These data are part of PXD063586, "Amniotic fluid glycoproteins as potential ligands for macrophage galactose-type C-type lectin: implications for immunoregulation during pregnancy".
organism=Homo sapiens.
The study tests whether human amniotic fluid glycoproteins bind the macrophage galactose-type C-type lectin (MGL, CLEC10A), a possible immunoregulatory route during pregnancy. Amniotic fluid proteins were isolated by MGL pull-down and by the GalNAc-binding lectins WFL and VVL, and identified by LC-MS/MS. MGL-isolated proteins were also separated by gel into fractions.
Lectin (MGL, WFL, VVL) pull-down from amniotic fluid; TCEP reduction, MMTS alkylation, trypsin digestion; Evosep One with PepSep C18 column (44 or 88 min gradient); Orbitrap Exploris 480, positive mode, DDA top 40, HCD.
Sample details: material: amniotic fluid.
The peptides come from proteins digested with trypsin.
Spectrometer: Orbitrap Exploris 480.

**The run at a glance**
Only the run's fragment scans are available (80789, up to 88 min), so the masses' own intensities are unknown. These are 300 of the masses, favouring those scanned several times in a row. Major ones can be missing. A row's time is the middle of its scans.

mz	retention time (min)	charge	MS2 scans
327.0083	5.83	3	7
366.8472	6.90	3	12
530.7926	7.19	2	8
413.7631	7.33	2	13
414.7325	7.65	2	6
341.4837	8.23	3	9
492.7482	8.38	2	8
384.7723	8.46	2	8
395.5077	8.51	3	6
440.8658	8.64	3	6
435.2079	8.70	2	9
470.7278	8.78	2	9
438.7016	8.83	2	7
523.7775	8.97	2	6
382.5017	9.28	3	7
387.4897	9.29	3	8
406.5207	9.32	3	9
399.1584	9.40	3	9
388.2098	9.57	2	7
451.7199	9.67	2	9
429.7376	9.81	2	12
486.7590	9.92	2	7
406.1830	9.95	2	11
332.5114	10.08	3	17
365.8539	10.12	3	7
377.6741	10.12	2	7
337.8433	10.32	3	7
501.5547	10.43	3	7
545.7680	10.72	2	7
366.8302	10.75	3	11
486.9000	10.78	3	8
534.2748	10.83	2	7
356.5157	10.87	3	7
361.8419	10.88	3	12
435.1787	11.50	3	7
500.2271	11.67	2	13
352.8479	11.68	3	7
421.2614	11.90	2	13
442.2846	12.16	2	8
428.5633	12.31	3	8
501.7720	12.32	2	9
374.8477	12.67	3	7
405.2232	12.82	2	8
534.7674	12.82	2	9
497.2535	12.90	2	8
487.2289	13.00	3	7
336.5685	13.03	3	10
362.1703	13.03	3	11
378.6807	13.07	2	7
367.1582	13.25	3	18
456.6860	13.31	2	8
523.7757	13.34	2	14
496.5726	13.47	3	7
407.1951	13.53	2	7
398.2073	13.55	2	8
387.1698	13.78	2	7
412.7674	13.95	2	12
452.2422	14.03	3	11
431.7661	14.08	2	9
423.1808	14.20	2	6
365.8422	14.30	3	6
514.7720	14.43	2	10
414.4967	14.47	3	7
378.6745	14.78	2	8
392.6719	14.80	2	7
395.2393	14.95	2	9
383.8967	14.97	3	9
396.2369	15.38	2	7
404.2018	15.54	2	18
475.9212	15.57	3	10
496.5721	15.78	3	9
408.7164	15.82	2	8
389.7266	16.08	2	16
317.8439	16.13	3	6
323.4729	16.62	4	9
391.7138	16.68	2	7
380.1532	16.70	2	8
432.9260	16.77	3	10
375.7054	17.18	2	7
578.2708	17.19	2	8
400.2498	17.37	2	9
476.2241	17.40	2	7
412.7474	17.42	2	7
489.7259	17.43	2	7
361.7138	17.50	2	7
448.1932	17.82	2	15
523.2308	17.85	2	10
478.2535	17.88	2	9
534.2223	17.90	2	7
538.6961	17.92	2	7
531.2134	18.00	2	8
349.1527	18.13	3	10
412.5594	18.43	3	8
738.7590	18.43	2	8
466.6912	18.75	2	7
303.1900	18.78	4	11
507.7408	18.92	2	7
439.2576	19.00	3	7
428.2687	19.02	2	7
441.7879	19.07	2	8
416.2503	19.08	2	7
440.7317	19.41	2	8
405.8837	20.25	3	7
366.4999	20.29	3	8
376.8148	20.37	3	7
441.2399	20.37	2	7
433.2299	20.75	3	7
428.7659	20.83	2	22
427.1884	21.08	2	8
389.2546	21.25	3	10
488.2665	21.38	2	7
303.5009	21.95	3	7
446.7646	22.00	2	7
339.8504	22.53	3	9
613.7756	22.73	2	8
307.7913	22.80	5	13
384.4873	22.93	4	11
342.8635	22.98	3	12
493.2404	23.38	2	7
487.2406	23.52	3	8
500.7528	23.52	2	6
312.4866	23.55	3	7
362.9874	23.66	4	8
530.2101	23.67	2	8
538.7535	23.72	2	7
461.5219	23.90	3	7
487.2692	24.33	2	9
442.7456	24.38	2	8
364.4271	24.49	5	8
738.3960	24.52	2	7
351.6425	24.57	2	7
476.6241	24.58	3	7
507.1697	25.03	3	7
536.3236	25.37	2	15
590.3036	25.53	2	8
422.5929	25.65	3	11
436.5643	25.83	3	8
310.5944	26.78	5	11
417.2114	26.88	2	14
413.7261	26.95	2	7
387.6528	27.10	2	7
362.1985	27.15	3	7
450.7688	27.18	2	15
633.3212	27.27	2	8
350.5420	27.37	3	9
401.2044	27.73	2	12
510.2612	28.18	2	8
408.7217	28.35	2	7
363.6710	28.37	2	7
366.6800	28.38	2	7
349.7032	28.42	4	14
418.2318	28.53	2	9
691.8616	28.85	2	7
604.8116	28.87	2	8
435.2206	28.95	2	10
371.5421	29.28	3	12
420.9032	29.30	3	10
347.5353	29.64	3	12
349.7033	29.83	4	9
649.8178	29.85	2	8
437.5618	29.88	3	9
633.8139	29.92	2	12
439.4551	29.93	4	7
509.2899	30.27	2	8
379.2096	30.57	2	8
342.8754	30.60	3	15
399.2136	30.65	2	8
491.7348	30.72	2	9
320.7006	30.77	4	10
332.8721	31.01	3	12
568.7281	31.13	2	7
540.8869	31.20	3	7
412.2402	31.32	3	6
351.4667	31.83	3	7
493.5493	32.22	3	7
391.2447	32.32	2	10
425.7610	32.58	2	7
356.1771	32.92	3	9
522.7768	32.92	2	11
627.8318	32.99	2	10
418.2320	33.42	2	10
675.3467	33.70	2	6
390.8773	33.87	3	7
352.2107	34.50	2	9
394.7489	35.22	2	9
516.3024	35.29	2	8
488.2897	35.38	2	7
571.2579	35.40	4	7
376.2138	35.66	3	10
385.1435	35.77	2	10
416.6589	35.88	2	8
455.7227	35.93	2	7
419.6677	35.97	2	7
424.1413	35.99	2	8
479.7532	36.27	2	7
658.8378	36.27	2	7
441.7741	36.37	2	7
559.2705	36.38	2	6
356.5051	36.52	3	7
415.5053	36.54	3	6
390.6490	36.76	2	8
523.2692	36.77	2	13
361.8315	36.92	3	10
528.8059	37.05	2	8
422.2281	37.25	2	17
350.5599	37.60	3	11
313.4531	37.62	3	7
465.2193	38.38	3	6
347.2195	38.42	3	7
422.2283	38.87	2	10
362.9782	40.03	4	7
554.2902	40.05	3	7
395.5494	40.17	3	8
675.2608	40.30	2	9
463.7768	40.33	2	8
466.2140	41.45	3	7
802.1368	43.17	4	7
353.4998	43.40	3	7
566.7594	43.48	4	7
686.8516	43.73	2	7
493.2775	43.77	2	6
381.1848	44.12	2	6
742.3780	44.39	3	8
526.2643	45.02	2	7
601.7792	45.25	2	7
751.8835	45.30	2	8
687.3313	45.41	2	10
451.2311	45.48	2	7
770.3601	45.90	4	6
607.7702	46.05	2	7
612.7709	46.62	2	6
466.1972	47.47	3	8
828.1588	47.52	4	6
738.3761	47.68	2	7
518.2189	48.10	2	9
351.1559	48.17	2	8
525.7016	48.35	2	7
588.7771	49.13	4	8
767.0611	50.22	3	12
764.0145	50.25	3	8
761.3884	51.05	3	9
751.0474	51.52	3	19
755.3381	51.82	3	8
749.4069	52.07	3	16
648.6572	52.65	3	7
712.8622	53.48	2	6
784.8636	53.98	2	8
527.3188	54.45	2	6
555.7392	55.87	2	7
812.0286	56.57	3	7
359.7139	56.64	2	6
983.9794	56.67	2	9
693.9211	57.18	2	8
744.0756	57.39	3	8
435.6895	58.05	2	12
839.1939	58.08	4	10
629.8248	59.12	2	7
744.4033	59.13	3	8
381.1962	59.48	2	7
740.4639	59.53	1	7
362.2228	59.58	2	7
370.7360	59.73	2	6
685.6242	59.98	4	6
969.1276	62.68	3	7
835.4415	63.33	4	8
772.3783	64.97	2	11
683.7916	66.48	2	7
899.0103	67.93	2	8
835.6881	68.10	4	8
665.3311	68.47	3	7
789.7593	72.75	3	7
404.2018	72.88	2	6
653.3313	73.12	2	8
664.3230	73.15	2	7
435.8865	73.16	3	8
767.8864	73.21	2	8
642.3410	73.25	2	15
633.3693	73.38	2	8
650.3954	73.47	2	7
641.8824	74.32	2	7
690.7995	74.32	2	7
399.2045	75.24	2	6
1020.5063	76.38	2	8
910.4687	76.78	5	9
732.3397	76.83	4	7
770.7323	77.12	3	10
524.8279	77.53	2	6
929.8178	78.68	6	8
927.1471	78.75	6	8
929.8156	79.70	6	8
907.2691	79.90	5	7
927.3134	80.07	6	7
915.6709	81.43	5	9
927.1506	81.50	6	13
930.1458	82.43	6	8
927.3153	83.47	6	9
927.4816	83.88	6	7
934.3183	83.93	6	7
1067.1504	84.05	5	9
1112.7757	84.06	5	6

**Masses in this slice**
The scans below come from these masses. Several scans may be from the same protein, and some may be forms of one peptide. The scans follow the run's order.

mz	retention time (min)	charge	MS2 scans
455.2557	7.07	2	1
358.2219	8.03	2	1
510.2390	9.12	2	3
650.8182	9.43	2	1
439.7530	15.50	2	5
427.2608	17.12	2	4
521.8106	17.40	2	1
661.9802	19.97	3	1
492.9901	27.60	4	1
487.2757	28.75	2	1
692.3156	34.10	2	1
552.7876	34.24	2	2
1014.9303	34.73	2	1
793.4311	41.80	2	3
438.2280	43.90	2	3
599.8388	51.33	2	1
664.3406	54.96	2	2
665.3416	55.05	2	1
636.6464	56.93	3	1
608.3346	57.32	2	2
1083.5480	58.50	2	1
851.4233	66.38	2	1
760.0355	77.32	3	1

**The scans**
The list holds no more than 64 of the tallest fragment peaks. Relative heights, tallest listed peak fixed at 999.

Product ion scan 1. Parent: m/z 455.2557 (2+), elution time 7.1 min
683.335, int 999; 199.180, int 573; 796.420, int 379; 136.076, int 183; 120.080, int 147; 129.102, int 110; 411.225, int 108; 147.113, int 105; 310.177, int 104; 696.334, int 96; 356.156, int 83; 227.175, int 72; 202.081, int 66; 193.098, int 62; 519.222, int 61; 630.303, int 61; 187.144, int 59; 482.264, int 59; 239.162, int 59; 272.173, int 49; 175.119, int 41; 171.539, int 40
Proposed peptides:
  IISNATYK - 99%
Source protein: Vascular endothelial growth factor receptor 1 (FLT1, P17948)
Explained peaks:
m/z 129.102: y1-H2O
m/z 136.076: imm. Y
m/z 147.113: y1
m/z 199.180: a2
m/z 202.081: SN internal
m/z 227.175: b2
m/z 310.177: y2
m/z 411.225: y3
m/z 482.264: y4
m/z 683.335: y6
m/z 796.420: y7

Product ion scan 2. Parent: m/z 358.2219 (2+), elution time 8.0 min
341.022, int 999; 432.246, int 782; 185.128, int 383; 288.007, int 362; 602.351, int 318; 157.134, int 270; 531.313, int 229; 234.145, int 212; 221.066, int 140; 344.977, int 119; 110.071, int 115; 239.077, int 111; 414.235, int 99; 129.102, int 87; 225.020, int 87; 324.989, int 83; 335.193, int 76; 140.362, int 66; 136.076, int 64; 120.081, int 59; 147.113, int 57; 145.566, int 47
Proposed peptides:
  LAVPTSK - 99%
Source protein: Vascular endothelial growth factor receptor 1 (FLT1, P17948)
Explained peaks:
m/z 129.102: y1-H2O
m/z 147.113: y1
m/z 157.134: a2
m/z 185.128: b2
m/z 234.145: y2
m/z 335.193: y3
m/z 414.235: y4-H2O
m/z 432.246: y4
m/z 531.313: y5
m/z 602.351: y6

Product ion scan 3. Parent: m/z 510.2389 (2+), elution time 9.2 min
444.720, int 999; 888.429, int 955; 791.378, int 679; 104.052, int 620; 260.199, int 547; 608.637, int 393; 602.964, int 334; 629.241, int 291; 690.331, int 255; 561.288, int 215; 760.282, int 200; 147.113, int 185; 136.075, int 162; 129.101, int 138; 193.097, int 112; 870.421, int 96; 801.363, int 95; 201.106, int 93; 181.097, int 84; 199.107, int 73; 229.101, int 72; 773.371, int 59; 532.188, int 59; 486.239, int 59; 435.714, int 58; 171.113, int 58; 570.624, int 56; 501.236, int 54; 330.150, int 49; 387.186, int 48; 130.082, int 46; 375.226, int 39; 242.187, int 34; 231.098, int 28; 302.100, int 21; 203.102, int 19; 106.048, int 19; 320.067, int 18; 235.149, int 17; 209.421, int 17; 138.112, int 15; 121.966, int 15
Proposed peptides:
  MPTEGEDLK - 99%
Source protein: Vascular endothelial growth factor receptor 1 (FLT1, P17948)
Explained peaks:
m/z 104.052: imm. M
m/z 129.101: y1-H2O
m/z 147.113: y1
m/z 171.113: PT-CO internal
m/z 181.097: PT-H2O internal
m/z 199.107: PT internal
m/z 201.106: a2
m/z 203.102: TE-CO internal
m/z 229.101: b2
m/z 231.098: TE internal
m/z 242.187: y2-H2O
m/z 260.199: y2
m/z 302.100: GED internal
m/z 330.150: b3
m/z 375.226: y3
m/z 387.186: y7-H2O 2+
m/z 435.714: y8-H2O 2+
m/z 444.720: y8 2+
m/z 501.236: precursor-H2O 2+
m/z 561.288: y5
m/z 629.241: PTEGED internal
m/z 690.331: y6
m/z 760.282: b7
m/z 773.371: y7-H2O
m/z 791.378: y7
m/z 870.421: y8-H2O
m/z 888.429: y8

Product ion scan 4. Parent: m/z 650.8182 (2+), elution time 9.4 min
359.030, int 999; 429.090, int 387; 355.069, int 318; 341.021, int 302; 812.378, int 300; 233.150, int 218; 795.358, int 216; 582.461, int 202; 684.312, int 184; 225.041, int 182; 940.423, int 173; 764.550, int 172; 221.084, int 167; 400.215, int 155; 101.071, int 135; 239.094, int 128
Proposed peptides:
  GTQHIM[Oxidation]QAGQTL - 85%
Source protein: Vascular endothelial growth factor receptor 1 (FLT1, P17948)
Explained peaks:
m/z 101.071: imm. Q
m/z 233.150: y2
m/z 400.215: y4-H2O
m/z 684.312: b6
m/z 795.358: b7-NH3
m/z 812.378: b7
m/z 940.423: b9

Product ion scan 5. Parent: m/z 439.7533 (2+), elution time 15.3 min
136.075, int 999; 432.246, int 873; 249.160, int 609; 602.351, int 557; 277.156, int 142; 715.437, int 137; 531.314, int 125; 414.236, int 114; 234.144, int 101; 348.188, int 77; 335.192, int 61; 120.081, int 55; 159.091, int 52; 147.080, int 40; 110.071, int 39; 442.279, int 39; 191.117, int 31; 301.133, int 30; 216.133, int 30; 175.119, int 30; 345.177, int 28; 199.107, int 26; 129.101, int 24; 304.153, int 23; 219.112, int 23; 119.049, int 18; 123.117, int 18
Compared with scan 2, the neutral mass is about 163.06 Da heavier. The peaks in common include that scan's y2, y3, y4, y5 and y6. Moved by the same mass: that scan's b2 to 348.188 (b3 here).
Proposed peptides:
  YLAVPTSK - 99%
Source protein: Vascular endothelial growth factor receptor 1 (FLT1, P17948)
Explained peaks:
m/z 129.101: y1-H2O
m/z 136.075: imm. Y
m/z 199.107: PT internal
m/z 216.133: y2-H2O
m/z 234.144: y2
m/z 249.160: a2
m/z 277.156: b2
m/z 335.192: y3
m/z 348.188: b3
m/z 414.236: y4-H2O
m/z 432.246: y4
m/z 531.314: y5
m/z 602.351: y6
m/z 715.437: y7

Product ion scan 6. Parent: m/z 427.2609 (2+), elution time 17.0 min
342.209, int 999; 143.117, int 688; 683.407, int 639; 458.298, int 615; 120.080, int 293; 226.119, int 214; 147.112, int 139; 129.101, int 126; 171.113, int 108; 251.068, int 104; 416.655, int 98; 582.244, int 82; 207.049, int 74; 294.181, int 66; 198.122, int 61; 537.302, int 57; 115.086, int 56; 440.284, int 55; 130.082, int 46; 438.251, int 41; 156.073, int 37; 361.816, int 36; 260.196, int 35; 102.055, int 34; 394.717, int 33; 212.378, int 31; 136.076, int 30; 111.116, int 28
Proposed peptides:
  GIPQPTIK - 95%
Source protein: Vascular endothelial growth factor receptor 1 (FLT1, P17948)
Explained peaks:
m/z 129.101: y1-H2O
m/z 143.117: a2
m/z 147.112: y1
m/z 171.113: b2
m/z 198.122: PQ-CO internal
m/z 226.119: PQ internal
m/z 260.196: y2
m/z 342.209: y6 2+
m/z 440.284: y4-H2O
m/z 458.298: y4
m/z 537.302: PQPTI internal
m/z 683.407: y6

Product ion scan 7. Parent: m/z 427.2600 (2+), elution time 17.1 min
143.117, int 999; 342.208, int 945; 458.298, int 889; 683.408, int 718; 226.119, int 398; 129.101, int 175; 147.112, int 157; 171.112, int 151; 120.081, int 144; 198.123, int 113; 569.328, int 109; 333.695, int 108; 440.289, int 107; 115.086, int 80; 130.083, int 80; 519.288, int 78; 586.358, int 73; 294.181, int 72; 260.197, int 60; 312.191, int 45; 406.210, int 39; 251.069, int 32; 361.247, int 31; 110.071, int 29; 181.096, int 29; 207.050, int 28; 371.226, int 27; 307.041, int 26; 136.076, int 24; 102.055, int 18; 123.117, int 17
The same precursor as scan 6 and at about the same time. Shared peaks include scan 6's b2, y1, y2, y4, y6 and y6 2+.
Proposed peptides:
  GIPQPTIK - 99%
Source protein: Vascular endothelial growth factor receptor 1 (FLT1, P17948)
Explained peaks:
m/z 129.101: y1-H2O
m/z 143.117: a2
m/z 147.112: y1
m/z 171.112: b2
m/z 198.123: PQ-CO internal
m/z 226.119: PQ internal
m/z 260.197: y2
m/z 294.181: PTI-H2O internal
m/z 312.191: PTI internal
m/z 333.695: y6-NH3 2+
m/z 342.208: y6 2+
m/z 361.247: y3
m/z 440.289: y4-H2O
m/z 458.298: y4
m/z 569.328: y5-NH3
m/z 586.358: y5
m/z 683.408: y6

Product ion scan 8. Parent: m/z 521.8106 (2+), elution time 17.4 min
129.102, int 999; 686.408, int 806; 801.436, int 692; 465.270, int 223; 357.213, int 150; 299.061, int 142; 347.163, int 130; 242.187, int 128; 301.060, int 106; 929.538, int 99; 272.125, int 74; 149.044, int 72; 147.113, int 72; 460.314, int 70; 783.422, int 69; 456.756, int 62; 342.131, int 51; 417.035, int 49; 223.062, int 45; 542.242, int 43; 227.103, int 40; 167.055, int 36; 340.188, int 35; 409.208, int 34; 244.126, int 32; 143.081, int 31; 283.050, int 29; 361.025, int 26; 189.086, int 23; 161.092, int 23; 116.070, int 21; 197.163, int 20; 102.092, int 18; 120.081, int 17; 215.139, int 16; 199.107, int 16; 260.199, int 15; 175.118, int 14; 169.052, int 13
Proposed peptides:
  LKDPELSLK - 99%
Source protein: Vascular endothelial growth factor receptor 1 (FLT1, P17948)
Explained peaks:
m/z 129.102: y1-H2O
m/z 147.113: y1
m/z 199.107: PE-CO internal
m/z 227.103: PE internal
m/z 242.187: b2
m/z 260.199: y2
m/z 340.188: b3-NH3
m/z 342.131: DPE internal
m/z 357.213: b3
m/z 456.756: y8-NH3 2+
m/z 460.314: y4
m/z 465.270: y8 2+
m/z 686.408: y6
m/z 783.422: b7
m/z 801.436: y7
m/z 929.538: y8

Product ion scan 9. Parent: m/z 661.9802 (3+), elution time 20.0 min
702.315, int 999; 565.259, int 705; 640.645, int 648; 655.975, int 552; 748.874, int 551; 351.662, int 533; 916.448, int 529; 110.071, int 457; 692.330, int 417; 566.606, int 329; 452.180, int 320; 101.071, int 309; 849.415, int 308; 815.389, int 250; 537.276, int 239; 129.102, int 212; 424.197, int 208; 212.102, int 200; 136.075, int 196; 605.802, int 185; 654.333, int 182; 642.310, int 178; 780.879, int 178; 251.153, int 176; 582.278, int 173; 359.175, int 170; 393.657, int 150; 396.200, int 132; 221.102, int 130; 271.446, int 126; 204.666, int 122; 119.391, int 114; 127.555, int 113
Proposed peptides:
  GTQHIM[Oxidation]QAGQTLHLQC[Methylthio]R - 99%
Source protein: Vascular endothelial growth factor receptor 1 (FLT1, P17948)
Explained peaks:
m/z 101.071: imm. Q
m/z 110.071: imm. H
m/z 251.153: HI internal
m/z 351.662: y5 2+
m/z 396.200: a4
m/z 424.197: b4
m/z 452.180: y3
m/z 537.276: b5
m/z 565.259: y4
m/z 566.606: y14 3+
m/z 640.645: precursor-CH4SO 3+
m/z 642.310: y11-NH3 2+
m/z 655.975: precursor-H2O 3+
m/z 702.315: y5
m/z 748.874: y13-CH4SO 2+
m/z 780.879: y13 2+
m/z 815.389: y6
m/z 849.415: y14 2+
m/z 916.448: y7

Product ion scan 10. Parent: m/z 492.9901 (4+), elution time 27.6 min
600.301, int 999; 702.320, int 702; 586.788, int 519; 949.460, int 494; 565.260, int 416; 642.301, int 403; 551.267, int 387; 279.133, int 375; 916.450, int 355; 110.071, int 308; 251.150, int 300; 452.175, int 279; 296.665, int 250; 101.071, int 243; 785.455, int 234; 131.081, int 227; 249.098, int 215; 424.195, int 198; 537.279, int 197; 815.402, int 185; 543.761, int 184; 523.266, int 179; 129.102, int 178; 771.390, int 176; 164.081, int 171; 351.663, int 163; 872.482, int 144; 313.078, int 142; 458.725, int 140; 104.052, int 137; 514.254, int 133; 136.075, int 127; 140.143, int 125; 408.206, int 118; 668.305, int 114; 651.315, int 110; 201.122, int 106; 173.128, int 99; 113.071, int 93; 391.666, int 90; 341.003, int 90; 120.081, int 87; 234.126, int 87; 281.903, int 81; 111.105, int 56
Proposed peptides:
  GTQHIMQAGQTLHLQC[Methylthio]R via the M+1 peak - 99%
Source protein: Vascular endothelial growth factor receptor 1 (FLT1, P17948)
Explained peaks:
m/z 101.071: imm. Q
m/z 104.052: imm. M
m/z 110.071: imm. H
m/z 131.081: a2
m/z 251.150: HI internal
m/z 351.663: y5 2+
m/z 408.206: y6 2+
m/z 424.195: b4
m/z 452.175: y3
m/z 458.725: y7 2+
m/z 537.279: b5
m/z 551.267: y9 2+
m/z 565.260: y4
m/z 586.788: y10 2+
m/z 642.301: y11-NH3 2+
m/z 702.320: y5
m/z 815.402: y6
m/z 916.450: y7

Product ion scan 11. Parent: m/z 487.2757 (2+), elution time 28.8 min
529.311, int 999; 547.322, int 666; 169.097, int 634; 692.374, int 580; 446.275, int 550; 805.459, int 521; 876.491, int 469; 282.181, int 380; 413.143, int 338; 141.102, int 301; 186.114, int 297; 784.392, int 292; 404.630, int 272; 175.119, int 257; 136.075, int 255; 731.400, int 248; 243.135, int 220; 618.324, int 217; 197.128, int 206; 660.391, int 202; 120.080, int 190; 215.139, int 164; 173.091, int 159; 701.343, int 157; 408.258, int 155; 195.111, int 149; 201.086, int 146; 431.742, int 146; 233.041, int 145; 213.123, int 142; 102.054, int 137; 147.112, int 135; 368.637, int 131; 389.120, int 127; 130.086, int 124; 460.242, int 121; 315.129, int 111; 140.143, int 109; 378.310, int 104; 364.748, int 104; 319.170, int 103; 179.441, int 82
Proposed peptides:
  PALYPLGSR - 99%
Source protein: Vascular endothelial growth factor receptor 1 (FLT1, P17948)
Explained peaks:
m/z 136.075: imm. Y
m/z 141.102: a2
m/z 169.097: b2
m/z 175.119: y1
m/z 282.181: b3
m/z 319.170: y3
m/z 529.311: y5
m/z 692.374: y6
m/z 805.459: y7
m/z 876.491: y8

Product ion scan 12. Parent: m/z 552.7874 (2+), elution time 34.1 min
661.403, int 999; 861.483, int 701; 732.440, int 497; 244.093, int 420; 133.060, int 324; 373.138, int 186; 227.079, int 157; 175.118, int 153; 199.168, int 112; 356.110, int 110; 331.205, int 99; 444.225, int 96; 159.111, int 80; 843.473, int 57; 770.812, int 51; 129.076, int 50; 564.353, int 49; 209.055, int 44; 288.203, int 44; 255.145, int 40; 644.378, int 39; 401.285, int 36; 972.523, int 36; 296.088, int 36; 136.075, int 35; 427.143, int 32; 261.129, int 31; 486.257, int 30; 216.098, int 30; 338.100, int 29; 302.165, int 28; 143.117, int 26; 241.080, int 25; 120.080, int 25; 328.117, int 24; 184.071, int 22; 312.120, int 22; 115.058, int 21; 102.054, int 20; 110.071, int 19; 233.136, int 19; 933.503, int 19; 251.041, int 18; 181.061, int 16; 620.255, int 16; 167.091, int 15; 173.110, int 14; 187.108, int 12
Proposed peptides:
  DQEAPYLLR - 99%
Source protein: Vascular endothelial growth factor receptor 1 (FLT1, P17948)
Explained peaks:
m/z 102.054: imm. E
m/z 136.075: imm. Y
m/z 175.118: y1
m/z 216.098: a2
m/z 244.093: b2
m/z 288.203: y2
m/z 331.205: y5 2+
m/z 356.110: b3-NH3
m/z 373.138: b3
m/z 401.285: y3
m/z 427.143: b4-NH3
m/z 564.353: y4
m/z 644.378: y5-NH3
m/z 661.403: y5
m/z 732.440: y6
m/z 843.473: y7-H2O
m/z 861.483: y7
m/z 972.523: y8-NH3

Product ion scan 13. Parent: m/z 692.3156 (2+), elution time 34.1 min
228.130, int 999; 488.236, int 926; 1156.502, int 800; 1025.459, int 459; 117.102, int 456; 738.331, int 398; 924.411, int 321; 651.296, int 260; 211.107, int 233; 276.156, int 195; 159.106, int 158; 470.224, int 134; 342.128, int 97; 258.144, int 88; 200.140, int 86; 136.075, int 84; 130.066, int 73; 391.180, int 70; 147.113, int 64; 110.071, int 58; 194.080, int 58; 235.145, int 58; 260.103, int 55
Proposed peptides:
  VQMTWSYPDEK - 99%
Source protein: Vascular endothelial growth factor receptor 1 (FLT1, P17948)
Explained peaks:
m/z 136.075: imm. Y
m/z 147.113: y1
m/z 200.140: a2
m/z 211.107: b2-NH3
m/z 258.144: y2-H2O
m/z 276.156: y2
m/z 342.128: PDE internal
m/z 391.180: y3
m/z 470.224: y4-H2O
m/z 488.236: y4
m/z 651.296: y5
m/z 738.331: y6
m/z 924.411: y7
m/z 1025.459: y8
m/z 1156.502: y9

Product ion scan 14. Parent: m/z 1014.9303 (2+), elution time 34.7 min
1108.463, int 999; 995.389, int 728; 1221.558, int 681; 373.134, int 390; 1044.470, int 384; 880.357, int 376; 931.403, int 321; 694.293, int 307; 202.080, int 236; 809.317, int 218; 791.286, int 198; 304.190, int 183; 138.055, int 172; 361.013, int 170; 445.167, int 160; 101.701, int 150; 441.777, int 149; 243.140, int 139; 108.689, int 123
Proposed peptides:
  SNNEESFILDADSNM[Oxidation]GNR - 90%
Source protein: Vascular endothelial growth factor receptor 1 (FLT1, P17948)
Explained peaks:
m/z 202.080: b2
m/z 373.134: NEE internal
m/z 445.167: b4
m/z 694.293: y6
m/z 791.286: b7-NH3
m/z 809.317: y7
m/z 880.357: y8
m/z 995.389: y9
m/z 1044.470: y10-CH4SO
m/z 1108.463: y10
m/z 1221.558: y11

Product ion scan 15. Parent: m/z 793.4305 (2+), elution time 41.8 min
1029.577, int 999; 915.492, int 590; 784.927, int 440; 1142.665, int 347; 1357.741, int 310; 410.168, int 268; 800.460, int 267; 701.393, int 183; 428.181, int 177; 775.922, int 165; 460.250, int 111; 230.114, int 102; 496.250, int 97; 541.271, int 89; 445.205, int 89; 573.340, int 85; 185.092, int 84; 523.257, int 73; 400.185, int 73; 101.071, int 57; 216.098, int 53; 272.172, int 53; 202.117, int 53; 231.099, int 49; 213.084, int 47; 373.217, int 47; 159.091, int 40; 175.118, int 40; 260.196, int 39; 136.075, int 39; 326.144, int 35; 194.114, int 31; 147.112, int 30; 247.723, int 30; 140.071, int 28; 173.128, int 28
Proposed peptides:
  QTNTIIDVQISTPR - 99%
Source protein: Vascular endothelial growth factor receptor 1 (FLT1, P17948)
Explained peaks:
m/z 101.071: a1
m/z 175.118: y1
m/z 202.117: a2
m/z 213.084: b2-NH3
m/z 216.098: TN internal
m/z 230.114: b2
m/z 272.172: y2
m/z 326.144: b3-H2O
m/z 373.217: y3
m/z 428.181: b4-NH3
m/z 445.205: b4
m/z 460.250: y4
m/z 541.271: b5-NH3
m/z 573.340: y5
m/z 701.393: y6
m/z 784.927: precursor-NH3 2+
m/z 800.460: y7
m/z 915.492: y8

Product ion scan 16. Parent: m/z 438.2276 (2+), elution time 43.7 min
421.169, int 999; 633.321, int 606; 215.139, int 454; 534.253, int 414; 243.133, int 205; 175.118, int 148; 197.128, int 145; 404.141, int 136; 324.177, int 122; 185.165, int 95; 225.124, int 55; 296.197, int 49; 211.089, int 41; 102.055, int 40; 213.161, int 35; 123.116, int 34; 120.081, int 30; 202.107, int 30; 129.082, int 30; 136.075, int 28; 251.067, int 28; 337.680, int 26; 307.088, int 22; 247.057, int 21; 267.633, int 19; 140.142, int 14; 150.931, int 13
Proposed peptides:
  ELVIPC[Methylthio]R - 95%
Source protein: Vascular endothelial growth factor receptor 1 (FLT1, P17948)
Explained peaks:
m/z 102.055: a1
m/z 175.118: y1
m/z 185.165: LV-CO internal
m/z 213.161: LV internal
m/z 215.139: a2
m/z 225.124: b2-H2O
m/z 243.133: b2
m/z 247.057: PC[Methylthio] internal
m/z 267.633: y4 2+
m/z 307.088: y2-NH3
m/z 404.141: y3-NH3
m/z 421.169: y3
m/z 534.253: y4
m/z 633.321: y5

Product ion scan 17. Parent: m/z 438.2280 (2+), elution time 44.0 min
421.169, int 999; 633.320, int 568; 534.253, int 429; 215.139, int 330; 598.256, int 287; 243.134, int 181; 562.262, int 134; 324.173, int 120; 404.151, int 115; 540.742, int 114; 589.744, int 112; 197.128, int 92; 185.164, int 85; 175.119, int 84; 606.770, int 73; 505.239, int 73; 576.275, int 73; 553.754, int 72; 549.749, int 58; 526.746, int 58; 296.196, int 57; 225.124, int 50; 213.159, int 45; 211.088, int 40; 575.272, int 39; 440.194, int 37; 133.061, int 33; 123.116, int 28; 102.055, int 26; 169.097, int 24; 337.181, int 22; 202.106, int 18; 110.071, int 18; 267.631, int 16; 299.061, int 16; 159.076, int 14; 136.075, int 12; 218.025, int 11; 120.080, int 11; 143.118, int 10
Same precursor as scan 16 and at about the same time. Recurring here: that scan's b2, y1, y3, y4, y4 2+ and y5.
Proposed peptides:
  ELVIPC[Methylthio]R - 90%
Source protein: Vascular endothelial growth factor receptor 1 (FLT1, P17948)
Explained peaks:
m/z 102.055: a1
m/z 175.119: y1
m/z 185.164: LV-CO internal
m/z 213.159: LV internal
m/z 215.139: a2
m/z 225.124: b2-H2O
m/z 243.134: b2
m/z 267.631: y4 2+
m/z 421.169: y3
m/z 534.253: y4
m/z 633.320: y5

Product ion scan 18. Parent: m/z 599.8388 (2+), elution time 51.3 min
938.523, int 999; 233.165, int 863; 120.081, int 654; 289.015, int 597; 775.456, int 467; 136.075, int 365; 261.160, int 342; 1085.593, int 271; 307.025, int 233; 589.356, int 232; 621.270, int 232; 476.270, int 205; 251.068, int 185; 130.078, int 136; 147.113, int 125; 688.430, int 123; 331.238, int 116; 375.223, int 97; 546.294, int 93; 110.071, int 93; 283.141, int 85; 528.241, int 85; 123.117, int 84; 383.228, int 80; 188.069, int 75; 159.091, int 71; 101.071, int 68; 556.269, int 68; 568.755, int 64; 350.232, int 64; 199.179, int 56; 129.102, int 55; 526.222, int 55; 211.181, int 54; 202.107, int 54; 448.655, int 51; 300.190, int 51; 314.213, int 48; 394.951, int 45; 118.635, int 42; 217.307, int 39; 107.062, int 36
Proposed peptides:
  IFYSVLTIDK - 99%
Source protein: Vascular endothelial growth factor receptor 1 (FLT1, P17948)
Explained peaks:
m/z 120.081: imm. F
m/z 129.102: y1-H2O
m/z 136.075: imm. Y
m/z 147.113: y1
m/z 233.165: a2
m/z 261.160: b2
m/z 300.190: SVL internal
m/z 375.223: y3
m/z 476.270: y4
m/z 589.356: y5
m/z 688.430: y6
m/z 775.456: y7
m/z 938.523: y8
m/z 1085.593: y9

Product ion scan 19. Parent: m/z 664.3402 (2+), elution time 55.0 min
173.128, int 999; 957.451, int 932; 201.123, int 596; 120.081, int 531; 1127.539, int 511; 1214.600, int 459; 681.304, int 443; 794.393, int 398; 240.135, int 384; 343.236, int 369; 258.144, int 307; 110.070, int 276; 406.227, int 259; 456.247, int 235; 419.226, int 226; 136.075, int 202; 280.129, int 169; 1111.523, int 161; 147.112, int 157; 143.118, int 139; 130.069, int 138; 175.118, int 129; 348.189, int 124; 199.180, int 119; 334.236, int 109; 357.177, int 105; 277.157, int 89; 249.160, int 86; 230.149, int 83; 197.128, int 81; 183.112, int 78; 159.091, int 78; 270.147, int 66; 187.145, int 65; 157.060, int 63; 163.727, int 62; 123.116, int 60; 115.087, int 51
Proposed peptides:
  ISGIYIC[Methylthio]IASNK - 99%
Source protein: Vascular endothelial growth factor receptor 1 (FLT1, P17948)
Explained peaks:
m/z 136.075: imm. Y
m/z 147.112: y1
m/z 173.128: a2
m/z 183.112: b2-H2O
m/z 201.123: b2
m/z 230.149: a3
m/z 240.135: b3-H2O
m/z 249.160: IY-CO internal
m/z 258.144: b3
m/z 277.157: IY internal
m/z 348.189: y3
m/z 419.226: y4
m/z 681.304: y6
m/z 794.393: y7
m/z 957.451: y8
m/z 1214.600: y11

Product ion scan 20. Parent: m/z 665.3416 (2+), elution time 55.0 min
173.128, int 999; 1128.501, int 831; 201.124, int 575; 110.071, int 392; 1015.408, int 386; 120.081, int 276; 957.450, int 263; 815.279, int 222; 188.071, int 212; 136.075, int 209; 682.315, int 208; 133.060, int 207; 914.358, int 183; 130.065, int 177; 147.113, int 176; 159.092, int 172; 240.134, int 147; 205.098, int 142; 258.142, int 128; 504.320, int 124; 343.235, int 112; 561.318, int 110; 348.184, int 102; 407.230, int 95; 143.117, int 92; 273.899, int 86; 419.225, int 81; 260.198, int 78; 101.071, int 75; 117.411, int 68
Proposed peptides:
  ISGIYIC[Methylthio]IASNK via the M+2 peak - 99%
Source protein: Vascular endothelial growth factor receptor 1 (FLT1, P17948)
Explained peaks:
m/z 136.075: imm. Y
m/z 147.113: y1
m/z 173.128: a2
m/z 201.124: b2
m/z 240.134: b3-H2O
m/z 258.142: b3
m/z 348.184: y3
m/z 419.225: y4
m/z 957.450: y8

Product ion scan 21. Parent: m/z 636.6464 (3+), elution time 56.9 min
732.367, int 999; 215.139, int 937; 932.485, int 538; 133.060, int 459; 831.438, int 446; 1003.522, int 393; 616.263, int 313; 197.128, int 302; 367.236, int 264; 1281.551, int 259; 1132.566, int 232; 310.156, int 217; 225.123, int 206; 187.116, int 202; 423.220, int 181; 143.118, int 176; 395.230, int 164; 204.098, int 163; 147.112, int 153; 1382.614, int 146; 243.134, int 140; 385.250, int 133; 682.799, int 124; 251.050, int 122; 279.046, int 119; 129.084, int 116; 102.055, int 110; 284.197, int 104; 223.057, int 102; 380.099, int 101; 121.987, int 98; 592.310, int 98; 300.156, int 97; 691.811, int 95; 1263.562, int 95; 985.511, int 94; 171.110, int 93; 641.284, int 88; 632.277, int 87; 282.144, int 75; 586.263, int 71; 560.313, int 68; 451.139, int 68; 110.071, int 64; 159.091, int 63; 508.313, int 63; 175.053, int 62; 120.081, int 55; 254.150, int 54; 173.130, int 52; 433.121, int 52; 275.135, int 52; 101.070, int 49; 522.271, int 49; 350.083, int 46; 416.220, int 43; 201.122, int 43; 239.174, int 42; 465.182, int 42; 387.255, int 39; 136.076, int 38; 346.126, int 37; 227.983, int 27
Proposed peptides:
  EIGLLTC[Methylthio]EATVN[Deamidated]GHLYK - 95%
Source protein: Vascular endothelial growth factor receptor 1 (FLT1, P17948)
Explained peaks:
m/z 102.055: a1
m/z 110.071: imm. H
m/z 136.076: imm. Y
m/z 147.112: y1
m/z 173.130: TV-CO internal
m/z 201.122: TV internal
m/z 215.139: a2
m/z 223.057: TC[Methylthio]-CO internal
m/z 225.123: b2-H2O
m/z 243.134: b2
m/z 251.050: TC[Methylthio] internal
m/z 279.046: C[Methylthio]E internal
m/z 282.144: b3-H2O
m/z 284.197: IGL internal
m/z 300.156: b3
m/z 350.083: C[Methylthio]EA internal
m/z 395.230: b4-H2O
m/z 416.220: y7 2+
m/z 508.313: b5-H2O
m/z 560.313: y4
m/z 632.277: y11-H2O 2+
m/z 641.284: y11 2+
m/z 682.799: y12-H2O 2+
m/z 691.811: y12 2+
m/z 732.367: y6
m/z 831.438: y7
m/z 932.485: y8
m/z 985.511: y9-H2O
m/z 1003.522: y9
m/z 1132.566: y10
m/z 1263.562: y11-H2O
m/z 1281.551: y11
m/z 1382.614: y12

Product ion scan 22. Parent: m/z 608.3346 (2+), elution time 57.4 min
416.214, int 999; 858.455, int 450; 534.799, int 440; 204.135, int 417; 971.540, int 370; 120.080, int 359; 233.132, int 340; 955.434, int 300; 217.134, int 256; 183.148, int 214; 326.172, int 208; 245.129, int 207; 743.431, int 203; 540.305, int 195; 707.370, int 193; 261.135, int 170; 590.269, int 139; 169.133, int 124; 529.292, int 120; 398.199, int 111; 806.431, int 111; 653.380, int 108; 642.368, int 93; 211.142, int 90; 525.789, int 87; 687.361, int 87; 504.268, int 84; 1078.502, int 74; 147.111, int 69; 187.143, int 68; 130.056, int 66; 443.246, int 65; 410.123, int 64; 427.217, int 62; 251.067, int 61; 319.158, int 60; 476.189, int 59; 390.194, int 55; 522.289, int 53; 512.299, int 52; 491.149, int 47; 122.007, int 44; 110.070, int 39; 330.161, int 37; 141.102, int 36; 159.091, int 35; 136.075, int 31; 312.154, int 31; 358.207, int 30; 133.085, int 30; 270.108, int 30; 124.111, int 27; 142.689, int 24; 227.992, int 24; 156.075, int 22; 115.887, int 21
Proposed peptides:
  FPLDTLIPDGK - 99%
Source protein: Vascular endothelial growth factor receptor 1 (FLT1, P17948)
Explained peaks:
m/z 120.080: imm. F
m/z 147.111: y1
m/z 183.148: PL-CO internal
m/z 204.135: y2
m/z 211.142: PL internal
m/z 217.134: a2
m/z 245.129: b2
m/z 270.108: PDG internal
m/z 319.158: y3
m/z 326.172: PLD internal
m/z 358.207: b3
m/z 398.199: y4-H2O
m/z 416.214: y4
m/z 427.217: PLDT internal
m/z 525.789: y10-H2O 2+
m/z 529.292: y5
m/z 534.799: y10 2+
m/z 540.305: PLDTL internal
m/z 687.361: b6
m/z 743.431: y7
m/z 858.455: y8
m/z 971.540: y9

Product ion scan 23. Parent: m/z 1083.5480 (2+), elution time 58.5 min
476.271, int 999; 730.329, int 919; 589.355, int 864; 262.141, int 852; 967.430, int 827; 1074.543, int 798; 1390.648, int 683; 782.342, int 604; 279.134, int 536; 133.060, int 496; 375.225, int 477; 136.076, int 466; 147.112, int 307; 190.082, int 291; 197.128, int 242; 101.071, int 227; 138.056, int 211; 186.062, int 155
Proposed peptides:
  IDQSNSHANIFYSVLTIDK via the M+1 peak - 90%
Source protein: Vascular endothelial growth factor receptor 1 (FLT1, P17948)
Explained peaks:
m/z 101.071: imm. Q
m/z 136.076: imm. Y
m/z 147.112: y1
m/z 262.141: y2
m/z 375.225: y3
m/z 476.271: y4
m/z 589.355: y5
m/z 730.329: b13-H2O 2+
m/z 782.342: b7
m/z 967.430: b9
m/z 1074.543: precursor-NH3 2+
m/z 1390.648: b12

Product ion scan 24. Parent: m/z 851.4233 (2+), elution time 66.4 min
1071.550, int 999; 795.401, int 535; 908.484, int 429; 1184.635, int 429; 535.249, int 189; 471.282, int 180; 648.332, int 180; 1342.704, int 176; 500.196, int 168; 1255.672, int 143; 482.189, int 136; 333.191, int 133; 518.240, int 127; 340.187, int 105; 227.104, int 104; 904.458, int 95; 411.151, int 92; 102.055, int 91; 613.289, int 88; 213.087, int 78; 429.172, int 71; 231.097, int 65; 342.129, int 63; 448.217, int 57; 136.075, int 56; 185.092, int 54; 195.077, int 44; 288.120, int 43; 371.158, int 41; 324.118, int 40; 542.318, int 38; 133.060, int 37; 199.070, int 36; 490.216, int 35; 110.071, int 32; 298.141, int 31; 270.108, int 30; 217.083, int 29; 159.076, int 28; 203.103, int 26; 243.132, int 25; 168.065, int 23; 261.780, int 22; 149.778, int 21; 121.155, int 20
Proposed peptides:
  ETESAIYIFISDTGR - 99%
Source protein: Vascular endothelial growth factor receptor 1 (FLT1, P17948)
Explained peaks:
m/z 102.055: a1
m/z 136.075: imm. Y
m/z 159.076: SA internal
m/z 199.070: ES-H2O internal
m/z 203.103: a2
m/z 213.087: b2-H2O
m/z 217.083: ES internal
m/z 231.097: b2
m/z 270.108: ESA-H2O internal
m/z 288.120: ESA internal
m/z 333.191: y3
m/z 342.129: b3-H2O
m/z 448.217: y4
m/z 500.196: b5-H2O
m/z 535.249: y5
m/z 613.289: b6-H2O
m/z 648.332: y6
m/z 795.401: y7
m/z 908.484: y8
m/z 1071.550: y9
m/z 1184.635: y10
m/z 1255.672: y11
m/z 1342.704: y12

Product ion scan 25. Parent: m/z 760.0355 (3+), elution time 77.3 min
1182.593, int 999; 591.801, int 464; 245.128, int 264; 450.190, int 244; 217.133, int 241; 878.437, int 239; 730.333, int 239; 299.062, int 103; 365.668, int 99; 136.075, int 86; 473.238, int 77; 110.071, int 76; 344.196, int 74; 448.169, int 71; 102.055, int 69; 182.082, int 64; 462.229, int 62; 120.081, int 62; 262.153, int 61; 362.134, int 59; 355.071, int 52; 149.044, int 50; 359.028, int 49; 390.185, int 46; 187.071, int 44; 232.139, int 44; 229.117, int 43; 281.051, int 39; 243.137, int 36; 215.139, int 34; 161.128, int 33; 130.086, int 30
Proposed peptides:
  PFVEMYSEIPEIIHMTEGR - 90%
Source protein: Vascular endothelial growth factor receptor 1 (FLT1, P17948)
Explained peaks:
m/z 102.055: imm. E
m/z 110.071: imm. H
m/z 120.081: imm. F
m/z 136.075: imm. Y
m/z 187.071: EG internal
m/z 217.133: a2
m/z 229.117: VE internal
m/z 232.139: y2
m/z 245.128: b2
m/z 344.196: b3
m/z 365.668: y6 2+
m/z 462.229: y4
m/z 473.238: b4
m/z 591.801: y10 2+
m/z 730.333: y6
m/z 1182.593: y10

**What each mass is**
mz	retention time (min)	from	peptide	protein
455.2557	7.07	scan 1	IISNATYK	FLT1
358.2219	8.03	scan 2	LAVPTSK	FLT1
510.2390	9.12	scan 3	MPTEGEDLK	FLT1
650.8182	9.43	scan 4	GTQHIM[Oxidation]QAGQTL	FLT1
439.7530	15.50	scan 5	YLAVPTSK	FLT1
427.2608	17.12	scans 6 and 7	GIPQPTIK	FLT1
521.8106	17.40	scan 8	LKDPELSLK	FLT1
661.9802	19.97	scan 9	GTQHIM[Oxidation]QAGQTLHLQC[Methylthio]R	FLT1
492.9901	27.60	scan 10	GTQHIMQAGQTLHLQC[Methylthio]R via the M+1 peak	FLT1
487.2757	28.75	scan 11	PALYPLGSR	FLT1
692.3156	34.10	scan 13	VQMTWSYPDEK	FLT1
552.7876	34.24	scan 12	DQEAPYLLR	FLT1
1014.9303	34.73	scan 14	SNNEESFILDADSNM[Oxidation]GNR	FLT1
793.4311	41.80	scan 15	QTNTIIDVQISTPR	FLT1
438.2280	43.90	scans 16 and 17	ELVIPC[Methylthio]R	FLT1
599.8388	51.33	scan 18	IFYSVLTIDK	FLT1
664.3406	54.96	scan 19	ISGIYIC[Methylthio]IASNK	FLT1
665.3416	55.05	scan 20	ISGIYIC[Methylthio]IASNK via the M+2 peak	FLT1
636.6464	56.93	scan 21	EIGLLTC[Methylthio]EATVN[Deamidated]GHLYK	FLT1
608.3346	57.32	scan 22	FPLDTLIPDGK	FLT1
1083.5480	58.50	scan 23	IDQSNSHANIFYSVLTIDK via the M+1 peak	FLT1
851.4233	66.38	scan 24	ETESAIYIFISDTGR	FLT1
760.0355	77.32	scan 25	PFVEMYSEIPEIIHMTEGR	FLT1

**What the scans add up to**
- Scans 1, 2, 3, 4, 5, 6, 7, 8, 9, 10, 11, 12, 13, 14, 15, 16, 17, 18, 19, 20, 21, 22, 23, 24 and 25: 21 peptides of Vascular endothelial growth factor receptor 1 (FLT1, P17948). These scans cover residues 29-54, 109-116, 119-159, 172-182, 193-217, 225-238, 262-272, 282-300, 441-449, 458-465, 484-501, 529-540, 566-574 and 657-665 of its 1338 residues.